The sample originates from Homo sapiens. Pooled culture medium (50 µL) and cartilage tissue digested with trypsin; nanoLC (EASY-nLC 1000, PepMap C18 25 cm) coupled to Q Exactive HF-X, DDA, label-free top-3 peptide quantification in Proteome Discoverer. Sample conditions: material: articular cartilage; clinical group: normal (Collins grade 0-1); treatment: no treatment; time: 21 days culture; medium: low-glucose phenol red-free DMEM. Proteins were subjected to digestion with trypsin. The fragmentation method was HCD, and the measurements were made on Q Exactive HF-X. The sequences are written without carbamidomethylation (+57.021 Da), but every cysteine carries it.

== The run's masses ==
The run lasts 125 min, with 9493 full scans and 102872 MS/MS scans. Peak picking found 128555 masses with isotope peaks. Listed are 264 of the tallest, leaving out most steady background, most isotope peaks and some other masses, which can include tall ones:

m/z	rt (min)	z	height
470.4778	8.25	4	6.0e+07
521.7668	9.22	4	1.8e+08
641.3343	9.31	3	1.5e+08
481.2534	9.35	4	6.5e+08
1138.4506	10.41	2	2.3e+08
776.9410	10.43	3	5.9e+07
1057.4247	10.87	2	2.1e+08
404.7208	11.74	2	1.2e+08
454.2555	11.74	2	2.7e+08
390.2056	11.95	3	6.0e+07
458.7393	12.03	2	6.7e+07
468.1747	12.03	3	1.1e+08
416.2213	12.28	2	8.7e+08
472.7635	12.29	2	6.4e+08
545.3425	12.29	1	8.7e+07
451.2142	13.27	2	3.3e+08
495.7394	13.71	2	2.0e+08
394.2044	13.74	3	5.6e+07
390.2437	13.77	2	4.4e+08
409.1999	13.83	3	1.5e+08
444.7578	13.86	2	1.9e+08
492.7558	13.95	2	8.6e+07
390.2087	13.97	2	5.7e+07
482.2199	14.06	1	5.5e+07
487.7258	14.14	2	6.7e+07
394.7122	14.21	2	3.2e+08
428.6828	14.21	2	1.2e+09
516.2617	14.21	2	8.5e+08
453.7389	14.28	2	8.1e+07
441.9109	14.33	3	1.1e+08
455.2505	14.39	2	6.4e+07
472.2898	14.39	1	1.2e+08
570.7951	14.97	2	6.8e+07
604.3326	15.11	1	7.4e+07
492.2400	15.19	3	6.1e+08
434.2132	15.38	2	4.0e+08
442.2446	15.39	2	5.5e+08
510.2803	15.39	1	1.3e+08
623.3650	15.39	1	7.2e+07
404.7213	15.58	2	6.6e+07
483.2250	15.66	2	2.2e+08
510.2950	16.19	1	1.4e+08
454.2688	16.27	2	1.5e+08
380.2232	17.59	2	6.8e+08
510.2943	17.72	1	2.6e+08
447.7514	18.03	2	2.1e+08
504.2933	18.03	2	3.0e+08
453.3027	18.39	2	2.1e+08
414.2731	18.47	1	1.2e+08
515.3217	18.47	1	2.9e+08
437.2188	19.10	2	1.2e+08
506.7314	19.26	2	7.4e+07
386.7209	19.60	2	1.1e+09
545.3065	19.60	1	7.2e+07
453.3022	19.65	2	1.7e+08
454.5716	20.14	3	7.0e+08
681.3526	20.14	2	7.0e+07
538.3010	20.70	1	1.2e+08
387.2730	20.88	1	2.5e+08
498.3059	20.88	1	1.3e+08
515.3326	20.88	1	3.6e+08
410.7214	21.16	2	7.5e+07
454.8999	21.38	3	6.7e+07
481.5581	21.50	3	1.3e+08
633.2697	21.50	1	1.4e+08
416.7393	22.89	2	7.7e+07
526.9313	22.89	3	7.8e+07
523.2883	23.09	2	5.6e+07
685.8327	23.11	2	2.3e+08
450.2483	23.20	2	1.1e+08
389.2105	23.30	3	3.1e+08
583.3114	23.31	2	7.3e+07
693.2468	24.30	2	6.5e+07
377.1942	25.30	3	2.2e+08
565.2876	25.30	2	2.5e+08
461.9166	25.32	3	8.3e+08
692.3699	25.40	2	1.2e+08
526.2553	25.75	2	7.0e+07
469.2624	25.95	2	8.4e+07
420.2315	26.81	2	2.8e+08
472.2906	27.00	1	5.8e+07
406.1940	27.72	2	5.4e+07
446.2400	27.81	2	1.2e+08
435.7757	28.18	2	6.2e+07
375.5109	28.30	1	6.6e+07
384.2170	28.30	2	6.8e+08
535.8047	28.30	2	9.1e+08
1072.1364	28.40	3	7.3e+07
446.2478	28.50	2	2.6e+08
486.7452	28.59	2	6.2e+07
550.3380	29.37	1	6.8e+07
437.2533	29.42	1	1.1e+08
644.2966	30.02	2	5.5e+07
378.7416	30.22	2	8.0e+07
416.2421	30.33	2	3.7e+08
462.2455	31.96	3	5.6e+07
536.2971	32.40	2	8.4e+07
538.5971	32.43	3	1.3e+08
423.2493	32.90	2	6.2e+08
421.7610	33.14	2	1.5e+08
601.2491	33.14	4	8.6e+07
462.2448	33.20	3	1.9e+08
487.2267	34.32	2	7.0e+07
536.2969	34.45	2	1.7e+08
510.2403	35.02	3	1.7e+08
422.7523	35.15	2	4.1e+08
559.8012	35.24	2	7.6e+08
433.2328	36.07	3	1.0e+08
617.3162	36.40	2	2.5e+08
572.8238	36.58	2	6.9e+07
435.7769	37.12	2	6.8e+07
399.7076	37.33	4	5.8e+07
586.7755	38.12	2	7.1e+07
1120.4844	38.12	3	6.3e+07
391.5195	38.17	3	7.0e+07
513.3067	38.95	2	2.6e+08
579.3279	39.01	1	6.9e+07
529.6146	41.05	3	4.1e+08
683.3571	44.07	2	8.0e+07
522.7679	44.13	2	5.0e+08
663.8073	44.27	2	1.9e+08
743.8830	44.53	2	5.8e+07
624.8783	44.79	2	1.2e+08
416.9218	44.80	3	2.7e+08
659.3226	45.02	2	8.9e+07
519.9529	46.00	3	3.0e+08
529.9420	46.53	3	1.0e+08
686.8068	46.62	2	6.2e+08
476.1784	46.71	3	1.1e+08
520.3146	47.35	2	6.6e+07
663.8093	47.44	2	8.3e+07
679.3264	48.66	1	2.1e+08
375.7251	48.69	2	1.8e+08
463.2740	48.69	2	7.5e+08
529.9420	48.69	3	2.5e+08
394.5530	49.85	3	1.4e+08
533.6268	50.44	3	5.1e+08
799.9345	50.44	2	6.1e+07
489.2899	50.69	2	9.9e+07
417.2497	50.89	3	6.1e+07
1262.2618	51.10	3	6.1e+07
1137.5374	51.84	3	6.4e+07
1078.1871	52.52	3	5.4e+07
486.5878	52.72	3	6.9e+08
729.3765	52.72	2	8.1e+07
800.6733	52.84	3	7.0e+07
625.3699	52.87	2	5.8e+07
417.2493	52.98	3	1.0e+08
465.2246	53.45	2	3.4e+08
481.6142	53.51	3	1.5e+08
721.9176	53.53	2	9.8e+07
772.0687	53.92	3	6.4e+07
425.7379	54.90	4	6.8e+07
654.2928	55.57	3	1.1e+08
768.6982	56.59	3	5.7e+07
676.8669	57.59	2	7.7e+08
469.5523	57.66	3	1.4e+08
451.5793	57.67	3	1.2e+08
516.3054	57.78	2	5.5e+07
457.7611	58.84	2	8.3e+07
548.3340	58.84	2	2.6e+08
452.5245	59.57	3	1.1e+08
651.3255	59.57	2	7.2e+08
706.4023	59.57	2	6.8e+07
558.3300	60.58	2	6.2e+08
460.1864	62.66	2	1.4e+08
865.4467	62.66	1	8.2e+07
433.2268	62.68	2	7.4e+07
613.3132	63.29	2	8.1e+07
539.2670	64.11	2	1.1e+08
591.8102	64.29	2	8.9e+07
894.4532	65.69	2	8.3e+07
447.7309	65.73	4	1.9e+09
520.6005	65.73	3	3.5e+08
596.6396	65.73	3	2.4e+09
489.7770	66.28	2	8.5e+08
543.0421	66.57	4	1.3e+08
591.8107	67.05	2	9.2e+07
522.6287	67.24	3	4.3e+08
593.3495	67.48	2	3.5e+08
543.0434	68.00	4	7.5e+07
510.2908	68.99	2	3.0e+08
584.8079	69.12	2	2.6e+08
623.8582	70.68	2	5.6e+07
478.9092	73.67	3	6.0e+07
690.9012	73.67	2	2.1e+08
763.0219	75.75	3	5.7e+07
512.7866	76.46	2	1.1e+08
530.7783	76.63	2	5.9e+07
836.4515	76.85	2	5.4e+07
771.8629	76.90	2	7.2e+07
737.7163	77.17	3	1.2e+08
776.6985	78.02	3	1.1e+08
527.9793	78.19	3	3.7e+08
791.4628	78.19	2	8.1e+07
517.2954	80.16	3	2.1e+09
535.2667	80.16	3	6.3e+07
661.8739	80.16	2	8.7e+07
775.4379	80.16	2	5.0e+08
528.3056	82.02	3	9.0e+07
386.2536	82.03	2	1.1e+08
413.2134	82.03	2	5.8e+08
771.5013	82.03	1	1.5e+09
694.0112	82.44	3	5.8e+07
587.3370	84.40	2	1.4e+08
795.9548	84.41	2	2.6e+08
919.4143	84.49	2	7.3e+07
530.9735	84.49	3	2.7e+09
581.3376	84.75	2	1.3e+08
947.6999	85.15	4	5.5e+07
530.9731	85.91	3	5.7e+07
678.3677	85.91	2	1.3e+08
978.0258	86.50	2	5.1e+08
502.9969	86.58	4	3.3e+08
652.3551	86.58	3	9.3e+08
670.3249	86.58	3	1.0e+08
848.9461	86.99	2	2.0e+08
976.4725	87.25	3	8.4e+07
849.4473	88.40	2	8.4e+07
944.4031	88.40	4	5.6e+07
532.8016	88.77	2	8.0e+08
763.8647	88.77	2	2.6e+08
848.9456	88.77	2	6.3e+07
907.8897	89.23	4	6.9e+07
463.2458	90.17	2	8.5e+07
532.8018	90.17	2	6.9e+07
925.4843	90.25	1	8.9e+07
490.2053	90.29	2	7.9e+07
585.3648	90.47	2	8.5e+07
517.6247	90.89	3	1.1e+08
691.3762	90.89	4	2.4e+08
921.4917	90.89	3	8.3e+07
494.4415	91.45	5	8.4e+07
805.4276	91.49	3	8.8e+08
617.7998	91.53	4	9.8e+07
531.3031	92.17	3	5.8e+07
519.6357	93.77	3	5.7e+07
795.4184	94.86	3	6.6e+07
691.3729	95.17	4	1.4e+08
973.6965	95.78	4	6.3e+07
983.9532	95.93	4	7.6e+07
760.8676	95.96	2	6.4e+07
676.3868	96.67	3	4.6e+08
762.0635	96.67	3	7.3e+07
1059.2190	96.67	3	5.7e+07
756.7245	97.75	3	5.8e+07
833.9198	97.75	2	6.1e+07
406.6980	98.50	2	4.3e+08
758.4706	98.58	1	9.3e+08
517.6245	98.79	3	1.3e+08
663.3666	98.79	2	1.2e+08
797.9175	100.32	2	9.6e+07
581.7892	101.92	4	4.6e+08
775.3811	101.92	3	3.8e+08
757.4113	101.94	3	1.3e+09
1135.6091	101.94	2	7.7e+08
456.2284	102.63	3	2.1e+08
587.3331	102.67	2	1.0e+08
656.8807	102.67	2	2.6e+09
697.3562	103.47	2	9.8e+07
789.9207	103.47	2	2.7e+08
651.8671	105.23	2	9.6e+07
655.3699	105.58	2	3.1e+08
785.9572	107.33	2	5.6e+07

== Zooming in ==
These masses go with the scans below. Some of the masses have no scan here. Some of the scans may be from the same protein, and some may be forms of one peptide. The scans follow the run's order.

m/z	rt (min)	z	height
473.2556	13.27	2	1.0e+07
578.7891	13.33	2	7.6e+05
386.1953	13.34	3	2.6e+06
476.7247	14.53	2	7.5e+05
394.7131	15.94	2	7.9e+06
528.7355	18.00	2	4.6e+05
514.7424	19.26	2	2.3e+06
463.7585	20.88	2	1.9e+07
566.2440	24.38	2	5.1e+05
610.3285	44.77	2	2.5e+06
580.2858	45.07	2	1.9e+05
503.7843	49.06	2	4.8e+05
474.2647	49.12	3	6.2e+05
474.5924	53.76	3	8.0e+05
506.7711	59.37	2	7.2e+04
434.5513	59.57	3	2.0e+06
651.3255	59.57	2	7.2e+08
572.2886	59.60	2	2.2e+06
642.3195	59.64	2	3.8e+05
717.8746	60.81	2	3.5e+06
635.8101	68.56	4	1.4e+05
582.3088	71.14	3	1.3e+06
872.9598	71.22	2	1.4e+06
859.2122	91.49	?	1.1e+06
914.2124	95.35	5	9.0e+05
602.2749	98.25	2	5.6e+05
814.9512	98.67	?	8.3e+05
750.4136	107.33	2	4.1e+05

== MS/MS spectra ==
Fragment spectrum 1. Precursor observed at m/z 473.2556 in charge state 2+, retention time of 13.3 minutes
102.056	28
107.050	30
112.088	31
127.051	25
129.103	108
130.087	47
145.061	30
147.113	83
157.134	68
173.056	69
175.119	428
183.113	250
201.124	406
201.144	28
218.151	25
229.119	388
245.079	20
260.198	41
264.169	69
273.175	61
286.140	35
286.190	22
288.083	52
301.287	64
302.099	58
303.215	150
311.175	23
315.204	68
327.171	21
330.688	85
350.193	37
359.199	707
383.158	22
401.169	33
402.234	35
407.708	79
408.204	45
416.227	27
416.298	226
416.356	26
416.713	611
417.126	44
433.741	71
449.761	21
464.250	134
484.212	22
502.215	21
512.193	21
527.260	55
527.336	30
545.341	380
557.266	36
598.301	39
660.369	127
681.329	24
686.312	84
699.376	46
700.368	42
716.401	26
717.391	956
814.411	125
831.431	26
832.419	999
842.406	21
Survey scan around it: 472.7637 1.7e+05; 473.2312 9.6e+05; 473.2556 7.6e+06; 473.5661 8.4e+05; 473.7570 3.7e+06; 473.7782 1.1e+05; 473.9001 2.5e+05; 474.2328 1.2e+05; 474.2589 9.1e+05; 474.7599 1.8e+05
Marked peaks: {"102.06": "Imm-E", "112.09": "Imm-R-17", "145.06": "internal DG-28", "173.06": "internal DG", "175.12": "y1", "201.12": "a2", "229.12": "b2", "245.08": "internal N[Deamidated]E", "264.17": "y4-18(2+)", "273.18": "y4(2+)", "286.14": "b3", "286.19": "y2-17", "288.08": "internal DGN[Deamidated]", "302.10": "internal GN[Deamidated]E", "303.22": "y2", "330.69": "y5(2+)", "350.19": "y6-18(2+)", "359.20": "y6(2+)", "383.16": "b4-18", "401.17": "b4", "407.71": "y7-18(2+)", "408.20": "y7-17(2+)", "416.30": "y3", "416.71": "y7(2+)", "417.13": "internal DGN[Deamidated]E", "464.25": "precursor-18(2+)", "527.34": "y4-18", "545.34": "y4", "660.37": "y5", "699.38": "y6-18", "700.37": "y6-17", "717.39": "y6", "814.41": "y7-18", "832.42": "y7"}
Candidate: LDGN[Deamidated]EIKR 99%
From: Fibromodulin (FMOD, Q06828)

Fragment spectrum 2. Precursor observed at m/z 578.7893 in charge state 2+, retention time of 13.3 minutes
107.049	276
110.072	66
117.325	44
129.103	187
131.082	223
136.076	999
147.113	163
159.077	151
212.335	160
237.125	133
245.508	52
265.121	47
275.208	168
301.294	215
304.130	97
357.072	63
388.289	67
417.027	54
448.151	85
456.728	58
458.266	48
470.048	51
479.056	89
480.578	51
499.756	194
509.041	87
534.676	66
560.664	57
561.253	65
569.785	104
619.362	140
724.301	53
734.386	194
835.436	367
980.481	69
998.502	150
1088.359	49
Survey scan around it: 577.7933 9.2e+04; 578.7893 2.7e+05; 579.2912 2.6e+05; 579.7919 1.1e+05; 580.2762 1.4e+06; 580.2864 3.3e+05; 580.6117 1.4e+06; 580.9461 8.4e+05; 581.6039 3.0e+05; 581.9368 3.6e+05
Marked peaks: {"129.10": "y1-18", "131.08": "a2", "136.08": "Imm-Y", "147.11": "y1", "159.08": "b2", "237.13": "internal TY-28", "265.12": "internal TY", "275.21": "y2", "304.13": "b3-18", "388.29": "y3", "448.15": "internal TDCA", "499.76": "y8(2+)", "569.79": "precursor-18(2+)", "619.36": "y5", "734.39": "y6", "835.44": "y7", "980.48": "y8-18", "998.50": "y8"}
Candidate: GTYTDCAIKK 99%
From: Collagen alpha-1(VI) chain (COL6A1, P12109)

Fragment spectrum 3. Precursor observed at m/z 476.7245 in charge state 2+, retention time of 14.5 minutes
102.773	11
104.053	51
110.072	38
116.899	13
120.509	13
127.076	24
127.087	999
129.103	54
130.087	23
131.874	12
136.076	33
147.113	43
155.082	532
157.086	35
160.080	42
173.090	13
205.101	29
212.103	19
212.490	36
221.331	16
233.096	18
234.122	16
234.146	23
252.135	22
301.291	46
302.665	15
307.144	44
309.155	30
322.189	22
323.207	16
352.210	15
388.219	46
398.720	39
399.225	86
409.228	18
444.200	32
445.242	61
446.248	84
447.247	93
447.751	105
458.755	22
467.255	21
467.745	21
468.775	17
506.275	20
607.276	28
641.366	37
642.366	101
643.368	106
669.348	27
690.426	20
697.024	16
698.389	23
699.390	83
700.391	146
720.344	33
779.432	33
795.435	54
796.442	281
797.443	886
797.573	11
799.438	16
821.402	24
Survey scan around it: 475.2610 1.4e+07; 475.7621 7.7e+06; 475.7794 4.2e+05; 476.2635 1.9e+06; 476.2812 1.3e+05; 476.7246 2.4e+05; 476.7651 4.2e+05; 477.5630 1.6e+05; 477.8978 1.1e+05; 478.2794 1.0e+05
Marked peaks: {"104.05": "Imm-M", "110.07": "Imm-H", "129.10": "y1-18", "130.09": "y1-17", "136.08": "Imm-Y", "147.11": "y1", "205.10": "a2", "233.10": "b2", "307.14": "y2", "444.20": "y3", "607.28": "y4", "720.34": "y5", "821.40": "y6"}
Candidate: MTLYHCK 90%
From: Ribonuclease 4 (RNASE4, P34096)
Probably mixed in: GPPGPVGPSGK (2+), giving b2 155.08, b3 252.14, b4 309.16, y4 388.22, y5 445.24, y7 641.37, y8 698.39, y9 795.44

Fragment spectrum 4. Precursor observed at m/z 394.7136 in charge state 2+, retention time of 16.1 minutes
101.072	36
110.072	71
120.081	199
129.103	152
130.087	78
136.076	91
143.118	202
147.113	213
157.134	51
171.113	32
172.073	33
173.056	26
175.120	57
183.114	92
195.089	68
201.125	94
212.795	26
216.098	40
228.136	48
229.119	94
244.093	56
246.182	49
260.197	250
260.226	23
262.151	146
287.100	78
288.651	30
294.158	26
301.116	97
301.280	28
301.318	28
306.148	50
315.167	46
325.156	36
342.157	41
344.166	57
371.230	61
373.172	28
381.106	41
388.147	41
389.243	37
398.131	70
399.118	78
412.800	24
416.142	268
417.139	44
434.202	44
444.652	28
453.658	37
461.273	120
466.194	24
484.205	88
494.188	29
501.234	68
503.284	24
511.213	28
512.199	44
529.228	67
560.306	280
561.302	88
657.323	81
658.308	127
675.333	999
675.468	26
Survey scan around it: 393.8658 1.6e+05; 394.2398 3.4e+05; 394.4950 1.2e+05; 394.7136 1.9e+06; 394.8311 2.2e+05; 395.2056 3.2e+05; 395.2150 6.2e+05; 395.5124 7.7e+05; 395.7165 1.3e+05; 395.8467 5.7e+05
Relative to scan 1, this peptide measures about 157.08 Da lighter. Recurring here: scan 1's b2. Moved by the same mass: that scan's y5 to 503.28 (y4 here), y6 to 560.31 (y5 here), y7 to 675.33 (y6 here).
Marked peaks: {"129.10": "y1-18", "130.09": "y1-17", "147.11": "y1", "172.07": "internal GN", "173.06": "internal DG", "201.13": "a2", "216.10": "internal NE-28", "229.12": "b2", "244.09": "internal NE", "260.20": "y2", "287.10": "internal DGN", "301.12": "internal GNE", "371.23": "y3-18", "389.24": "y3", "416.14": "internal DGNE", "501.23": "a5", "503.28": "y4", "511.21": "b5-18", "512.20": "b5-17", "529.23": "b5", "560.31": "y5", "657.32": "y6-18", "658.31": "y6-17", "675.33": "y6"}
Candidate: LDGNEIK 99%
From: Fibromodulin (FMOD, Q06828) (or a close relative)

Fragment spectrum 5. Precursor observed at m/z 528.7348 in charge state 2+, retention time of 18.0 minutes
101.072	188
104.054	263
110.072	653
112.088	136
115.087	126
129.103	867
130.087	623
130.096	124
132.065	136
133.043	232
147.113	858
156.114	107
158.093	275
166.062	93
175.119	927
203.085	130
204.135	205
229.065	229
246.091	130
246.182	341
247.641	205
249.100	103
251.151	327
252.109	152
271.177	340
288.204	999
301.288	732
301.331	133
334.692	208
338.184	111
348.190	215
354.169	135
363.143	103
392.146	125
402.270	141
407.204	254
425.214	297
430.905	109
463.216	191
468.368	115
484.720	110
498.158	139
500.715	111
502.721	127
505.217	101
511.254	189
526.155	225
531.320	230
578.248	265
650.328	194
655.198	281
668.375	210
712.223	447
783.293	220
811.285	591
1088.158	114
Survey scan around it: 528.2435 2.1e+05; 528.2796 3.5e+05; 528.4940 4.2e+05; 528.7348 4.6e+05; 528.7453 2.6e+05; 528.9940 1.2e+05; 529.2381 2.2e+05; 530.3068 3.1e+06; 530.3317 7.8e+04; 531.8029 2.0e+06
Marked peaks: {"104.05": "Imm-M", "110.07": "Imm-H", "129.10": "y1-18", "130.09": "y1-17", "133.04": "Imm-C(cam)", "147.11": "y1", "229.07": "b2", "246.18": "y2", "334.69": "y6(2+)", "402.27": "y4", "463.22": "y8(2+)", "498.16": "a4", "526.16": "b4", "531.32": "y5", "655.20": "b5", "668.38": "y6", "712.22": "b6", "783.29": "a7", "811.29": "b7"}
Candidate: MN[Ammonia-loss]CHEGVVK 75%
From: Ribonuclease 4 (RNASE4, P34096), if the peptide is right

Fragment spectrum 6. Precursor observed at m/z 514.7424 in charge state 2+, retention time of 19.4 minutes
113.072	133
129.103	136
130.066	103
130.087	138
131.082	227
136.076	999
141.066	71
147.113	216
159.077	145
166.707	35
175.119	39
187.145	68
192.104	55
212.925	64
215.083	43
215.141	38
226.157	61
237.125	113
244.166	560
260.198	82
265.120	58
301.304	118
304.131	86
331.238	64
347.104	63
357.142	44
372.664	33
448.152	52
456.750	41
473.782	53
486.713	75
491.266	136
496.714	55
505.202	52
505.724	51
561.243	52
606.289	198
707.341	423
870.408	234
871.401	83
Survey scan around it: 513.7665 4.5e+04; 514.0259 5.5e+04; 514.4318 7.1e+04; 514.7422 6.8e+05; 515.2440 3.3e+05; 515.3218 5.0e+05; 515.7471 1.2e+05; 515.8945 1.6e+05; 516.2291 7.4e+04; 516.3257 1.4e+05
Relative to scan 2, this peptide measures about 128.09 Da lighter. Shared peaks include that scan's b2 and y1. Moved by the same mass: scan 2's y3 to 260.20 (y2 here), y5 to 491.27 (y4 here), y6 to 606.29 (y5 here), y7 to 707.34 (y6 here), y8 to 870.41 (y7 here).
Marked peaks: {"129.10": "y1-18", "130.09": "y1-17", "131.08": "a2", "136.08": "Imm-Y", "141.07": "b2-18", "147.11": "y1", "159.08": "b2", "237.13": "internal TY-28", "260.20": "y2", "265.12": "internal TY", "304.13": "b3-18", "331.24": "y3", "347.10": "internal DCA", "448.15": "internal TDCA", "491.27": "y4", "606.29": "y5", "707.34": "y6", "870.41": "y7"}
Candidate: GTYTDCAIK 99%
From: Collagen alpha-1(VI) chain (COL6A1, P12109)

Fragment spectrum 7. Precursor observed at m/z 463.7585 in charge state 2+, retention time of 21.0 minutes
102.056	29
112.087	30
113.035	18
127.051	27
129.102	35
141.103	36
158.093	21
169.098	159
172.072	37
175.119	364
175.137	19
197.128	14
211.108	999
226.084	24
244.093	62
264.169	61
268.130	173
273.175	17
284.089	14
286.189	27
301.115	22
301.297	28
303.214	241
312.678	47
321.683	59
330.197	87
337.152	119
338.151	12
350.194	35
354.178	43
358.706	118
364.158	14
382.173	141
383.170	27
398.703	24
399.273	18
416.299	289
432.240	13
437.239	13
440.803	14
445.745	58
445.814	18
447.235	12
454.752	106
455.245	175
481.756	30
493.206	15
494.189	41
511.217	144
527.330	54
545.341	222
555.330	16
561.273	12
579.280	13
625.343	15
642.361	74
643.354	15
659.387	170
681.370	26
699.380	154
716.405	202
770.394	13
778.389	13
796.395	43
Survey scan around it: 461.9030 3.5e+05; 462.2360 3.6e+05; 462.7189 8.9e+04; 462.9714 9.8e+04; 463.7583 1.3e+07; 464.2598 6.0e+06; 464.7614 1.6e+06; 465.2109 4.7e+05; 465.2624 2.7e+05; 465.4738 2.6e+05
Against scan 1, the neutral mass is about 18.99 Da lighter. Shared peaks include scan 1's y1, y2, y3, y4 and y4(2+). Shifted by that mass: scan 1's b4 to 382.17.
Marked peaks: {"102.06": "Imm-E", "112.09": "Imm-R-17", "158.09": "y1-17", "172.07": "internal GN", "175.12": "y1", "211.11": "b2", "226.08": "internal NE-18", "244.09": "internal NE", "264.17": "y4-18(2+)", "268.13": "b3", "273.18": "y4(2+)", "286.19": "y2-17", "301.12": "internal GNE", "303.21": "y2", "321.68": "y5-17(2+)", "330.20": "y5(2+)", "350.19": "y6-17(2+)", "354.18": "a4", "358.71": "y6(2+)", "364.16": "b4-18", "382.17": "b4", "398.70": "y7-17(2+)", "399.27": "y3-17", "416.30": "y3", "454.75": "precursor-18(2+)", "455.25": "precursor-17(2+)", "493.21": "b5-18", "494.19": "b5-17", "511.22": "b5", "527.33": "y4-18", "545.34": "y4", "642.36": "y5-17", "659.39": "y5", "699.38": "y6-17", "716.41": "y6", "796.40": "y7-17"}
Candidate: LD[Dehydrated]GNEIKR 90%
From: Fibromodulin (FMOD, Q06828)

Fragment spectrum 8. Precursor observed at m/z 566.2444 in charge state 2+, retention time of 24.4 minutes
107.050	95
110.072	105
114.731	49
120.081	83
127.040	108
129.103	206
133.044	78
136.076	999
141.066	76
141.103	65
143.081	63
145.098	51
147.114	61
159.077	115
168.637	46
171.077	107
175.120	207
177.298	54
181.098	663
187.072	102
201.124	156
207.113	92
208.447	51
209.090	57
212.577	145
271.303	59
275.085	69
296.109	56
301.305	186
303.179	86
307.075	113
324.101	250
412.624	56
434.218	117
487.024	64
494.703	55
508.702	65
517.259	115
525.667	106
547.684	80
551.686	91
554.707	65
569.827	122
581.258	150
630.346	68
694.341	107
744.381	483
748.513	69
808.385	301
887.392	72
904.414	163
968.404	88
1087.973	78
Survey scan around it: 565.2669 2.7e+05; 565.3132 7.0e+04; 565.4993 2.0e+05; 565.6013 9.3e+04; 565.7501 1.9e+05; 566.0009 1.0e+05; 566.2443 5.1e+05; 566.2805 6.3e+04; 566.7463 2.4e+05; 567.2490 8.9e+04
Marked peaks: {"133.04": "Imm-C(cam)", "136.08": "Imm-Y", "175.12": "y1", "296.11": "a2", "303.18": "y2", "324.10": "b2", "434.22": "y3", "517.26": "y4-64", "581.26": "y4", "630.35": "y5-64", "694.34": "y5", "744.38": "y6-64", "808.39": "y6", "904.41": "y7-64", "968.40": "y7"}
Candidate: YCNLM[Oxidation]MQR 90%; or YCNLMM[Oxidation]QR 10%
From: Ribonuclease 4 (RNASE4, P34096)

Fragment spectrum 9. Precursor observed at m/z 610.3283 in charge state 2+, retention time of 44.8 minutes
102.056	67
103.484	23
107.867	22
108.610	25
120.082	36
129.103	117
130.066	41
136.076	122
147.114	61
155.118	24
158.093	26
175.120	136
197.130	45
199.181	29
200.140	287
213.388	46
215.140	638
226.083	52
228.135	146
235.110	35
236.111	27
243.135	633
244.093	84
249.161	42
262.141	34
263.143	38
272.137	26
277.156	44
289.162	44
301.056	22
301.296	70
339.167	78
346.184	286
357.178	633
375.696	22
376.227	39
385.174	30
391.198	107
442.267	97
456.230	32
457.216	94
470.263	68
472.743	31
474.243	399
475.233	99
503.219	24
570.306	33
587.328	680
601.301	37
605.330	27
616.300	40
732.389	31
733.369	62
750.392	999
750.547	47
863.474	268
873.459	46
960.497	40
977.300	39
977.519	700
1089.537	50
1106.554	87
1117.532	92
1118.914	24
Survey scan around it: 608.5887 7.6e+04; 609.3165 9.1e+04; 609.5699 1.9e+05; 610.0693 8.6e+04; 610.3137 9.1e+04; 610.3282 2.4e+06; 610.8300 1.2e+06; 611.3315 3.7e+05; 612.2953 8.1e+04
Marked peaks: {"102.06": "Imm-E", "136.08": "Imm-Y", "158.09": "y1-17", "175.12": "y1", "200.14": "internal NL-28", "215.14": "a2", "226.08": "internal EN-18", "228.14": "internal NL", "243.14": "b2", "244.09": "internal EN", "249.16": "internal LY-28", "272.14": "y2-17", "277.16": "internal LY", "289.16": "y2", "339.17": "b3-18", "346.18": "y3", "357.18": "b3", "375.70": "y6(2+)", "391.20": "internal NLY", "442.27": "a4", "456.23": "y4-18", "457.22": "y4-17", "470.26": "b4", "474.24": "y4", "570.31": "y5-17", "587.33": "y5", "616.30": "b5-17", "733.37": "y6-17", "750.39": "y6", "863.47": "y7", "960.50": "y8-17", "977.52": "y8", "1089.54": "y9-17", "1106.55": "y9"}
Candidate: LENLYLQGNR 99%
From: Fibromodulin (FMOD, Q06828)

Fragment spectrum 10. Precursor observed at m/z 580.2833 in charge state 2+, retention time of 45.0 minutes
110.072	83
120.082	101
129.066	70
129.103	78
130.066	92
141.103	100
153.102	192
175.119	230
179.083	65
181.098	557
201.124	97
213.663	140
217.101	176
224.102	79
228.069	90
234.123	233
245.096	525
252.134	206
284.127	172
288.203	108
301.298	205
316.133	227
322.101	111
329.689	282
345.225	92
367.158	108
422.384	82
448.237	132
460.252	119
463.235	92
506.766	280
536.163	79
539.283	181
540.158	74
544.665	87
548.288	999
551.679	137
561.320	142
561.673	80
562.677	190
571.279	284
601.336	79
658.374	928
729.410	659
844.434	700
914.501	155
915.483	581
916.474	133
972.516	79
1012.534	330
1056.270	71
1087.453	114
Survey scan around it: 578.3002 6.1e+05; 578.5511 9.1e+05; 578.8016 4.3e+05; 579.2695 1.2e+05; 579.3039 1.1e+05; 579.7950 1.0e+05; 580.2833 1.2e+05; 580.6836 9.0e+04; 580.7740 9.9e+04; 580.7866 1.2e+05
Marked peaks: {"175.12": "y1", "181.10": "b2-64", "217.10": "a2", "245.10": "b2", "252.13": "b3-64", "284.13": "internal PAD", "288.20": "y2", "316.13": "b3", "329.69": "y5(2+)", "448.24": "y3", "506.77": "y9(2+)", "548.29": "precursor-64(2+)", "561.32": "y4", "571.28": "precursor-18(2+)", "658.37": "y5", "729.41": "y6", "844.43": "y7", "915.48": "y8", "1012.53": "y9"}
Candidate: M[Oxidation]PADAPLCLR 90%
From: Fibromodulin (FMOD, Q06828)

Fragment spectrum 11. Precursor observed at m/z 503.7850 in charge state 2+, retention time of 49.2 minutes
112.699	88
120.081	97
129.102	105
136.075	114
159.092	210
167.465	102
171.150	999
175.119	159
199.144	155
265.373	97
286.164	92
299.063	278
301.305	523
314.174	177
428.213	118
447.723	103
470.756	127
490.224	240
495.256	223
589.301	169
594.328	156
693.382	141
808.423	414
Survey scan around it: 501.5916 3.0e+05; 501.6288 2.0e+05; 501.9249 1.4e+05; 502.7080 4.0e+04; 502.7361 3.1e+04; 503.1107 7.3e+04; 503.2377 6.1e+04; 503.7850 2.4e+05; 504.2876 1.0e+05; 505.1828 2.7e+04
Marked peaks: {"120.08": "Imm-F", "129.10": "y1-18", "171.15": "a2", "199.14": "b2", "314.17": "b3", "428.21": "internal DVVN", "495.26": "y4", "594.33": "y5", "693.38": "y6", "808.42": "y7"}
Candidate: VVDVVNFSK 99%
From: Fibromodulin (FMOD, Q06828)

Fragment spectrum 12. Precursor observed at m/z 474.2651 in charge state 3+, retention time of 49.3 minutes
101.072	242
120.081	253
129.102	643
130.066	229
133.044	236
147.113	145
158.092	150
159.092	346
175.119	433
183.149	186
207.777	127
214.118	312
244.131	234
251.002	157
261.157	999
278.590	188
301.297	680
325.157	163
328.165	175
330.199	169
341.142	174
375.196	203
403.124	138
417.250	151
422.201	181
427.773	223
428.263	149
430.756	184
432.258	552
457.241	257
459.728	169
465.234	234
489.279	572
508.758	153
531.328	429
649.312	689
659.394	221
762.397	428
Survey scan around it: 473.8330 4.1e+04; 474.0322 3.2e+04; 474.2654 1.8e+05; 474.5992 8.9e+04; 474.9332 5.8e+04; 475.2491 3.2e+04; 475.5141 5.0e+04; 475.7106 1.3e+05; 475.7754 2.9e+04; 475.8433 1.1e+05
Marked peaks: {"101.07": "Imm-Q", "120.08": "Imm-F", "133.04": "Imm-C(cam)", "158.09": "y1-17", "175.12": "y1", "325.16": "y5(2+)", "330.20": "b6(2+)", "432.26": "b4", "489.28": "y4", "531.33": "b5", "649.31": "y5", "659.39": "b6", "762.40": "y6"}
Candidate: KFVGVQLCNSLR 99%
From: Target of Nesh-SH3 (ABI3BP, Q7Z7G0)

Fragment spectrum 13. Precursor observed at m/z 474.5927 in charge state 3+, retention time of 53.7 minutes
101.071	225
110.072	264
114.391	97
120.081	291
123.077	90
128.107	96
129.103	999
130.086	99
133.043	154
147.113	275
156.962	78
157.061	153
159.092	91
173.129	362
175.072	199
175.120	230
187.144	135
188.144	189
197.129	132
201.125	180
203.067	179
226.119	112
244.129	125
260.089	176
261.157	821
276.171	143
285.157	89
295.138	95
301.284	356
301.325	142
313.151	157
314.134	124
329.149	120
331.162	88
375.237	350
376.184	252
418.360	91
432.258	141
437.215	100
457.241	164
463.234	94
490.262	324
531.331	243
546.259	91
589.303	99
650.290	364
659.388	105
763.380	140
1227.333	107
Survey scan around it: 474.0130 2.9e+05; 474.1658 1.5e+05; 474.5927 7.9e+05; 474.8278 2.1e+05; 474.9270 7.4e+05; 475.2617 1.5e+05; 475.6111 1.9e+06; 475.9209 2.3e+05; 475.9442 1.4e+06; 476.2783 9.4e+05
Against scan 12, this peptide measures about 0.98 Da heavier. The peaks in common include that scan's b4, b5, b6 and y1. Moved by the same mass: that scan's y4 to 490.26, y5 to 650.29, y6 to 763.38.
Marked peaks: {"101.07": "Imm-Q", "120.08": "Imm-F", "133.04": "Imm-C(cam)", "175.12": "y1", "276.17": "b2", "285.16": "internal GVQ", "375.24": "b3", "432.26": "b4", "437.22": "y7-18(2+)", "490.26": "y4", "531.33": "b5", "650.29": "y5", "659.39": "b6", "763.38": "y6"}
Candidate: KFVGVQLCN[Deamidated]SLR 99%
From: Target of Nesh-SH3 (ABI3BP, Q7Z7G0)

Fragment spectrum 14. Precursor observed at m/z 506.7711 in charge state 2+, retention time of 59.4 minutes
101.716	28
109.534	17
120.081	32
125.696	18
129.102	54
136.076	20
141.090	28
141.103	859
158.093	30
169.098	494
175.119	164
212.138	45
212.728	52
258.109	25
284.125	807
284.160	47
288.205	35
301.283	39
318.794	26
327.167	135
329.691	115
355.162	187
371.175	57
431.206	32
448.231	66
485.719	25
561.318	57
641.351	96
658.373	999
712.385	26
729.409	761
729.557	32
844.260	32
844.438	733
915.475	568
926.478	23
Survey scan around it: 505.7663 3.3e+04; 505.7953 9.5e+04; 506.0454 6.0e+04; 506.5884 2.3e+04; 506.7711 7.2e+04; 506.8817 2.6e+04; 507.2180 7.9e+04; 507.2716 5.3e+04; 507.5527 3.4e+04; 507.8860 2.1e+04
Against scan 10, this peptide measures about 147.02 Da lighter. The peaks in common include scan 10's y2, y3, y4, y5, y5(2+), y6, y7 and y8.
Marked peaks: {"141.10": "a2", "158.09": "y1-17", "169.10": "b2", "175.12": "y1", "258.11": "internal ADA", "284.13": "b3", "288.21": "y2", "327.17": "a4", "329.69": "y5(2+)", "355.16": "b4", "371.18": "internal PLC", "431.21": "y3-17", "448.23": "y3", "561.32": "y4", "641.35": "y5-17", "658.37": "y5", "712.39": "y6-17", "729.41": "y6", "844.44": "y7", "915.48": "y8"}
Candidate: PADAPLCLR 99%
From: Fibromodulin (FMOD, Q06828)

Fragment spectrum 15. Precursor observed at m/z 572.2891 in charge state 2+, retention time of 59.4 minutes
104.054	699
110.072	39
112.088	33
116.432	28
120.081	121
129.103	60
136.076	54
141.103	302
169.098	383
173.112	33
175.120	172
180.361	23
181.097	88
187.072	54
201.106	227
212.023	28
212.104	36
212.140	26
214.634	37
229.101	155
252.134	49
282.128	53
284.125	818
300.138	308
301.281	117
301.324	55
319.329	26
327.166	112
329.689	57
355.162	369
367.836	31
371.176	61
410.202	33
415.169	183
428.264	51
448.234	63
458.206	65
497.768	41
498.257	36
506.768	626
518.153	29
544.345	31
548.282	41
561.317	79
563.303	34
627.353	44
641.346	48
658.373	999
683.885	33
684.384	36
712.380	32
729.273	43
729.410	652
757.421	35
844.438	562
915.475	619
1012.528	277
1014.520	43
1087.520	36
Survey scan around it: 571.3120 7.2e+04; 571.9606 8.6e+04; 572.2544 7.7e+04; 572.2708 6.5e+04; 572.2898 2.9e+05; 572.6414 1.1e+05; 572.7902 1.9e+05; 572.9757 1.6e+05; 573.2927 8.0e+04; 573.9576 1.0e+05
Relative to scan 10, this peptide measures about 15.99 Da lighter. Recurring here: scan 10's y4, y5, y5(2+), y6, y7, y8, y9 and y9(2+). Moved by the same mass: that scan's b2 to 229.10, b3 to 300.14.
Marked peaks: {"104.05": "Imm-M", "112.09": "Imm-R-17", "141.10": "internal PA-28", "169.10": "internal PA", "175.12": "y1", "187.07": "internal AD", "201.11": "a2", "229.10": "b2", "282.13": "b3-18", "284.13": "internal PAD", "300.14": "b3", "329.69": "y5(2+)", "355.16": "internal PADA", "371.18": "internal PLC", "415.17": "b4", "448.23": "y3", "497.77": "y9-18(2+)", "498.26": "y9-17(2+)", "506.77": "y9(2+)", "561.32": "y4", "641.35": "y5-17", "658.37": "y5", "712.38": "y6-17", "729.41": "y6", "844.44": "y7", "915.48": "y8", "1012.53": "y9"}
Candidate: MPADAPLCLR 99%
From: Fibromodulin (FMOD, Q06828)

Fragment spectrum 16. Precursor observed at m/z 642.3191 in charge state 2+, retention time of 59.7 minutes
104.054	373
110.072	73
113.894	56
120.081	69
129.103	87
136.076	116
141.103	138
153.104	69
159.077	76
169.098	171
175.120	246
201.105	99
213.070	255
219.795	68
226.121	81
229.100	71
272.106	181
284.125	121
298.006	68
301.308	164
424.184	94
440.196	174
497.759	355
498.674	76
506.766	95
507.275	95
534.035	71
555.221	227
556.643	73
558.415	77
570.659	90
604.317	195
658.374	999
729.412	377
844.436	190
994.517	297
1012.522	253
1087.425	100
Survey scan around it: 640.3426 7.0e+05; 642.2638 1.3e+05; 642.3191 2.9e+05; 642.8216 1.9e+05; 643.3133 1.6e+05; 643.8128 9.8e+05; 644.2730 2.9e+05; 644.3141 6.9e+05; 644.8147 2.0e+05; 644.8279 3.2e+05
Marked peaks: {"104.05": "Imm-M", "141.10": "internal PA-28", "169.10": "internal PA", "175.12": "y1", "201.11": "internal MP-28", "229.10": "internal MP", "272.11": "b3", "284.13": "internal PAD", "440.20": "b5", "497.76": "y9-18(2+)", "506.77": "y9(2+)", "555.22": "b6", "658.37": "y5", "729.41": "y6", "844.44": "y7", "994.52": "y9-18", "1012.52": "y9"}
Candidate: S[Dehydrated]AMPADAPLCLR 30%
From: Fibromodulin (FMOD, Q06828), if the peptide is right

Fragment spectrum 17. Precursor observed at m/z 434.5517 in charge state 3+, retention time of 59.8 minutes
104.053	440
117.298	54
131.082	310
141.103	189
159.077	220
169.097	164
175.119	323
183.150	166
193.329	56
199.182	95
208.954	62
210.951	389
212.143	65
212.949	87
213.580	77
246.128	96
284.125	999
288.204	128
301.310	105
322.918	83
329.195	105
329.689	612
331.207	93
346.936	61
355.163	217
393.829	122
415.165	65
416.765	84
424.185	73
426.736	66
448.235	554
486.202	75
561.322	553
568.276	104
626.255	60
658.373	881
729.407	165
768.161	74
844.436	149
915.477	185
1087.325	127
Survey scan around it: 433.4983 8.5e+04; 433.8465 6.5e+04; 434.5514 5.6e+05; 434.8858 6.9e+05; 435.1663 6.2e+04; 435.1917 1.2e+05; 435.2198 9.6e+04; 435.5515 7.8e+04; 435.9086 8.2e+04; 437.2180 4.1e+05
Compared with scan 15, the neutral mass is about 158.07 Da heavier. The two peak together, so the shorter may have broken off the longer in the ion source. Shared peaks include scan 15's y1, y3, y4, y5, y5(2+), y6, y7 and y8.
Marked peaks: {"104.05": "Imm-M", "131.08": "a2", "141.10": "internal PA-28", "159.08": "b2", "169.10": "internal PA", "175.12": "y1", "284.13": "internal PAD", "288.20": "y2", "329.69": "y5(2+)", "355.16": "internal PADA", "415.17": "internal MPAD", "448.24": "y3", "561.32": "y4", "626.26": "b7-18", "658.37": "y5", "729.41": "y6", "844.44": "y7", "915.48": "y8"}
Candidate: SAMPADAPLCLR 99%
From: Fibromodulin (FMOD, Q06828)

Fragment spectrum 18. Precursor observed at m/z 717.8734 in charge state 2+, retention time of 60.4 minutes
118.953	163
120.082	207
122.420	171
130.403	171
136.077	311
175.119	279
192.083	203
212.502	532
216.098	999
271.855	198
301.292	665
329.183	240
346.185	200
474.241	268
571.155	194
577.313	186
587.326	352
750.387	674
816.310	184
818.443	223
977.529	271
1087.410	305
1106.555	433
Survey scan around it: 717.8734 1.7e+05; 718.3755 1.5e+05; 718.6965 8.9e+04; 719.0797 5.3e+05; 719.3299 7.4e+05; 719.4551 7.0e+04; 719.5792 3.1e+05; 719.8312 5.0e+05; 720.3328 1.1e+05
Compared with scan 9, this peptide measures about 215.09 Da heavier. Shared peaks include scan 9's y1, y3, y4, y5, y6, y8 and y9.
Marked peaks: {"136.08": "Imm-Y", "175.12": "y1", "216.10": "b2", "329.18": "b3", "346.19": "y3", "474.24": "y4", "587.33": "y5", "750.39": "y6", "977.53": "y8", "1106.56": "y9"}
Candidate: TNLENLYLQGNR 99%
From: Fibromodulin (FMOD, Q06828)

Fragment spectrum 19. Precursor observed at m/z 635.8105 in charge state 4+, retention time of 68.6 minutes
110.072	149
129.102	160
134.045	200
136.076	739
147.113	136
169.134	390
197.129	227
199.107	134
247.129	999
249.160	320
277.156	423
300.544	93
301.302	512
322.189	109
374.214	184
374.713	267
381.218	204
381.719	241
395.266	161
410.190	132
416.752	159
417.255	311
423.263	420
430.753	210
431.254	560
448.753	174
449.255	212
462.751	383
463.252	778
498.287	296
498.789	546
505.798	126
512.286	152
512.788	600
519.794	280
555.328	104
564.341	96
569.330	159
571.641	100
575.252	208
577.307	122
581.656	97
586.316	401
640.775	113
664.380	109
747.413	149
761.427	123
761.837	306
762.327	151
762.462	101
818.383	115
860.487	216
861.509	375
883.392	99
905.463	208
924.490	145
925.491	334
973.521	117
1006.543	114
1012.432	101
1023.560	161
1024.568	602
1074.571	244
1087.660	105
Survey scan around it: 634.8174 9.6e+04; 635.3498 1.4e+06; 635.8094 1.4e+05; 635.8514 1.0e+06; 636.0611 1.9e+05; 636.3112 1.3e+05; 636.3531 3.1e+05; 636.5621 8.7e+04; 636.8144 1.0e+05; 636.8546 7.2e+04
Marked peaks: {"110.07": "Imm-H", "129.10": "y1-18", "147.11": "y1", "322.19": "b3", "417.26": "b4-18", "575.25": "y9(2+)", "640.78": "y10(2+)", "761.84": "y12(2+)", "818.38": "y13(2+)", "883.39": "y7", "905.46": "b8", "1012.43": "y8"}
Candidate: ALHLQNNNILEMHEDTFCNVK 90%
From: Epiphycan (EPYC, Q99645)

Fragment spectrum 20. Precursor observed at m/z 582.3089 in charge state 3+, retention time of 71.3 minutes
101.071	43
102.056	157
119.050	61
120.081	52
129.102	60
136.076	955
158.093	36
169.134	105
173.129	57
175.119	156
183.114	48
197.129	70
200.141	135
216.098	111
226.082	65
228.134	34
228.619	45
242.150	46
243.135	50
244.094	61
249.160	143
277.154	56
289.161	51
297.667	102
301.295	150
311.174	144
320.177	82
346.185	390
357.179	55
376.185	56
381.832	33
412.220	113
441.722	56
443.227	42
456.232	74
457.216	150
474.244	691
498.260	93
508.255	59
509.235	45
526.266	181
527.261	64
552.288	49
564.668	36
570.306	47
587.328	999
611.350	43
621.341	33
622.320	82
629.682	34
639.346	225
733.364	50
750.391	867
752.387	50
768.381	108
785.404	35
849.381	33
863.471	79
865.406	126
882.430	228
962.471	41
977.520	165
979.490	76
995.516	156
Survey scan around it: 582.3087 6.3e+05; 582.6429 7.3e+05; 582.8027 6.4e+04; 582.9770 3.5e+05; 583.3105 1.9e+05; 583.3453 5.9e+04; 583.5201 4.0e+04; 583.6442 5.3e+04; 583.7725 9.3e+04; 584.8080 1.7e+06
Relative to scan 18, the neutral mass is about 310.17 Da heavier. The peaks in common include that scan's y1, y3, y4, y5, y6 and y8. Shifted by that mass: that scan's b2 to 526.27 (b5 here), b3 to 639.35 (b6 here).
Marked peaks: {"101.07": "Imm-Q", "102.06": "Imm-E", "136.08": "Imm-Y", "158.09": "y1-17", "169.13": "a2", "175.12": "y1", "197.13": "b2", "200.14": "internal NL-28", "216.10": "internal NT", "226.08": "internal EN-18", "228.13": "internal NL", "242.15": "internal LQ", "243.14": "internal LE", "244.09": "internal EN", "249.16": "internal LY-28", "277.15": "internal LY", "289.16": "y2", "311.17": "b3", "346.19": "y3", "357.18": "internal NLE", "412.22": "b4", "443.23": "internal NTNL", "456.23": "y4-18", "457.22": "y4-17", "474.24": "y4", "508.26": "b5-18", "509.24": "b5-17", "526.27": "b5", "570.31": "y5-17", "587.33": "y5", "611.35": "a6", "621.34": "b6-18", "622.32": "b6-17", "639.35": "b6", "733.36": "y6-17", "750.39": "y6", "768.38": "b7", "863.47": "y7", "865.41": "b8-17", "882.43": "b8", "977.52": "y8", "995.52": "b9"}
Candidate: PVNTNLENLYLQGNR 99%
From: Fibromodulin (FMOD, Q06828)

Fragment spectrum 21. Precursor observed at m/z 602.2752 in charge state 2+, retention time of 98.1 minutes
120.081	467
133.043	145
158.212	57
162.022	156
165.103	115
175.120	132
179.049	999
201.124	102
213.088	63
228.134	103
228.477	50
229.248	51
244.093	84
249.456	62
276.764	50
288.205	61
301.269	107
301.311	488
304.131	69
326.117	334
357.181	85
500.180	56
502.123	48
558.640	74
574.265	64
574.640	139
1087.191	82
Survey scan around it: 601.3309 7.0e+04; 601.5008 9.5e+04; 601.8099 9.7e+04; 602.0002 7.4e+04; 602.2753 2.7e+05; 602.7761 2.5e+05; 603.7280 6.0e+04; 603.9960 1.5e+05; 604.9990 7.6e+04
Marked peaks: {"120.08": "Imm-F", "133.04": "Imm-C(cam)", "179.05": "y1", "201.12": "internal SI", "228.13": "b2", "244.09": "internal NE", "326.12": "y2", "357.18": "b3", "500.18": "y4"}
Candidate: INEFSISSFC 99%
From: Fibromodulin (FMOD, Q06828)

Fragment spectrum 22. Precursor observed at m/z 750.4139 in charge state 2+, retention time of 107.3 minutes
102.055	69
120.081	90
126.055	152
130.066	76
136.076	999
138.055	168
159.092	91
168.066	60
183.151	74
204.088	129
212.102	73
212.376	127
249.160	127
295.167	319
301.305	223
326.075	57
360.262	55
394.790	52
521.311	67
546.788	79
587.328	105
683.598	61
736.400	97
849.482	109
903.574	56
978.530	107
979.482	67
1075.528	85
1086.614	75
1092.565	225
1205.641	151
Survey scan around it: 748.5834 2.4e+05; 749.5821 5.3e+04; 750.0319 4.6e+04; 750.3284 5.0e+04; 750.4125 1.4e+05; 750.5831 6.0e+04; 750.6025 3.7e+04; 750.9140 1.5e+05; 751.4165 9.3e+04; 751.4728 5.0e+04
Marked peaks: {"102.06": "Imm-E", "136.08": "Imm-Y", "183.15": "a2", "295.17": "y2", "521.31": "b5", "736.40": "b7", "849.48": "b8", "978.53": "b9", "1075.53": "b10-17", "1092.57": "b10", "1205.64": "b11"}
Candidate: IPPVNTNLENLYL 99%
From: Fibromodulin (FMOD, Q06828)

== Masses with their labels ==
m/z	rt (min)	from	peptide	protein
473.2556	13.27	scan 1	LDGN[Deamidated]EIKR	FMOD
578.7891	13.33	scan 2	GTYTDCAIKK	COL6A1
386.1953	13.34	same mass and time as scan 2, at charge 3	GTYTDCAIKK	COL6A1
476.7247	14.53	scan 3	MTLYHCK	RNASE4
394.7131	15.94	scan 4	LDGNEIK	FMOD (or a close relative)
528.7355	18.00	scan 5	MN[Ammonia-loss]CHEGVVK (uncertain)	RNASE4, if the peptide is right
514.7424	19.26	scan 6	GTYTDCAIK	COL6A1
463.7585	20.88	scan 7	LD[Dehydrated]GNEIKR	FMOD
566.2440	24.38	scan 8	YCNLM[Oxidation]MQR (site uncertain)	RNASE4
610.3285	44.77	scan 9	LENLYLQGNR	FMOD
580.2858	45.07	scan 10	M[Oxidation]PADAPLCLR	FMOD
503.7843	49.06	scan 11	VVDVVNFSK	FMOD
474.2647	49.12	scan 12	KFVGVQLCNSLR	ABI3BP
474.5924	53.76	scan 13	KFVGVQLCN[Deamidated]SLR	ABI3BP
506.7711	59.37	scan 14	PADAPLCLR	FMOD
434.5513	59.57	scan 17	SAMPADAPLCLR	FMOD
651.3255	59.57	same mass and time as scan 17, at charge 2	SAMPADAPLCLR	FMOD
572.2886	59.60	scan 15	MPADAPLCLR	FMOD
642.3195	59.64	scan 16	S[Dehydrated]AMPADAPLCLR (only a guess)	FMOD, if the peptide is right
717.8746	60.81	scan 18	TNLENLYLQGNR	FMOD
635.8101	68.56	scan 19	ALHLQNNNILEMHEDTFCNVK	EPYC
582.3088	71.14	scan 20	PVNTNLENLYLQGNR	FMOD
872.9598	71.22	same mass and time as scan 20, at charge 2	PVNTNLENLYLQGNR	FMOD
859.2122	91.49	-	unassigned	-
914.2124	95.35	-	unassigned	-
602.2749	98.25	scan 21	INEFSISSFC	FMOD
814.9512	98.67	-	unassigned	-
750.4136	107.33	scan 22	IPPVNTNLENLYL	FMOD

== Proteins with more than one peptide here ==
- Scans 1, 4, 7, 9, 10, 11, 14, 15, 17, 18, 20, 21 and 22: 11 peptides of Fibromodulin (FMOD, Q06828). These scans cover residues 308-334, 336-344 and 350-369 of its 376 residues. 1 of the peptides could also come from a close relative. Scan 16 may belong here too.
- Scans 2 and 6: 2 peptides of Collagen alpha-1(VI) chain (COL6A1, P12109). These scans cover residues 126-135 of its 1028 residues.
- Scans 3 and 8: 2 peptides of Ribonuclease 4 (RNASE4, P34096). These scans cover residues 52-59 and 62-68 of its 147 residues. Scan 5 may belong here too.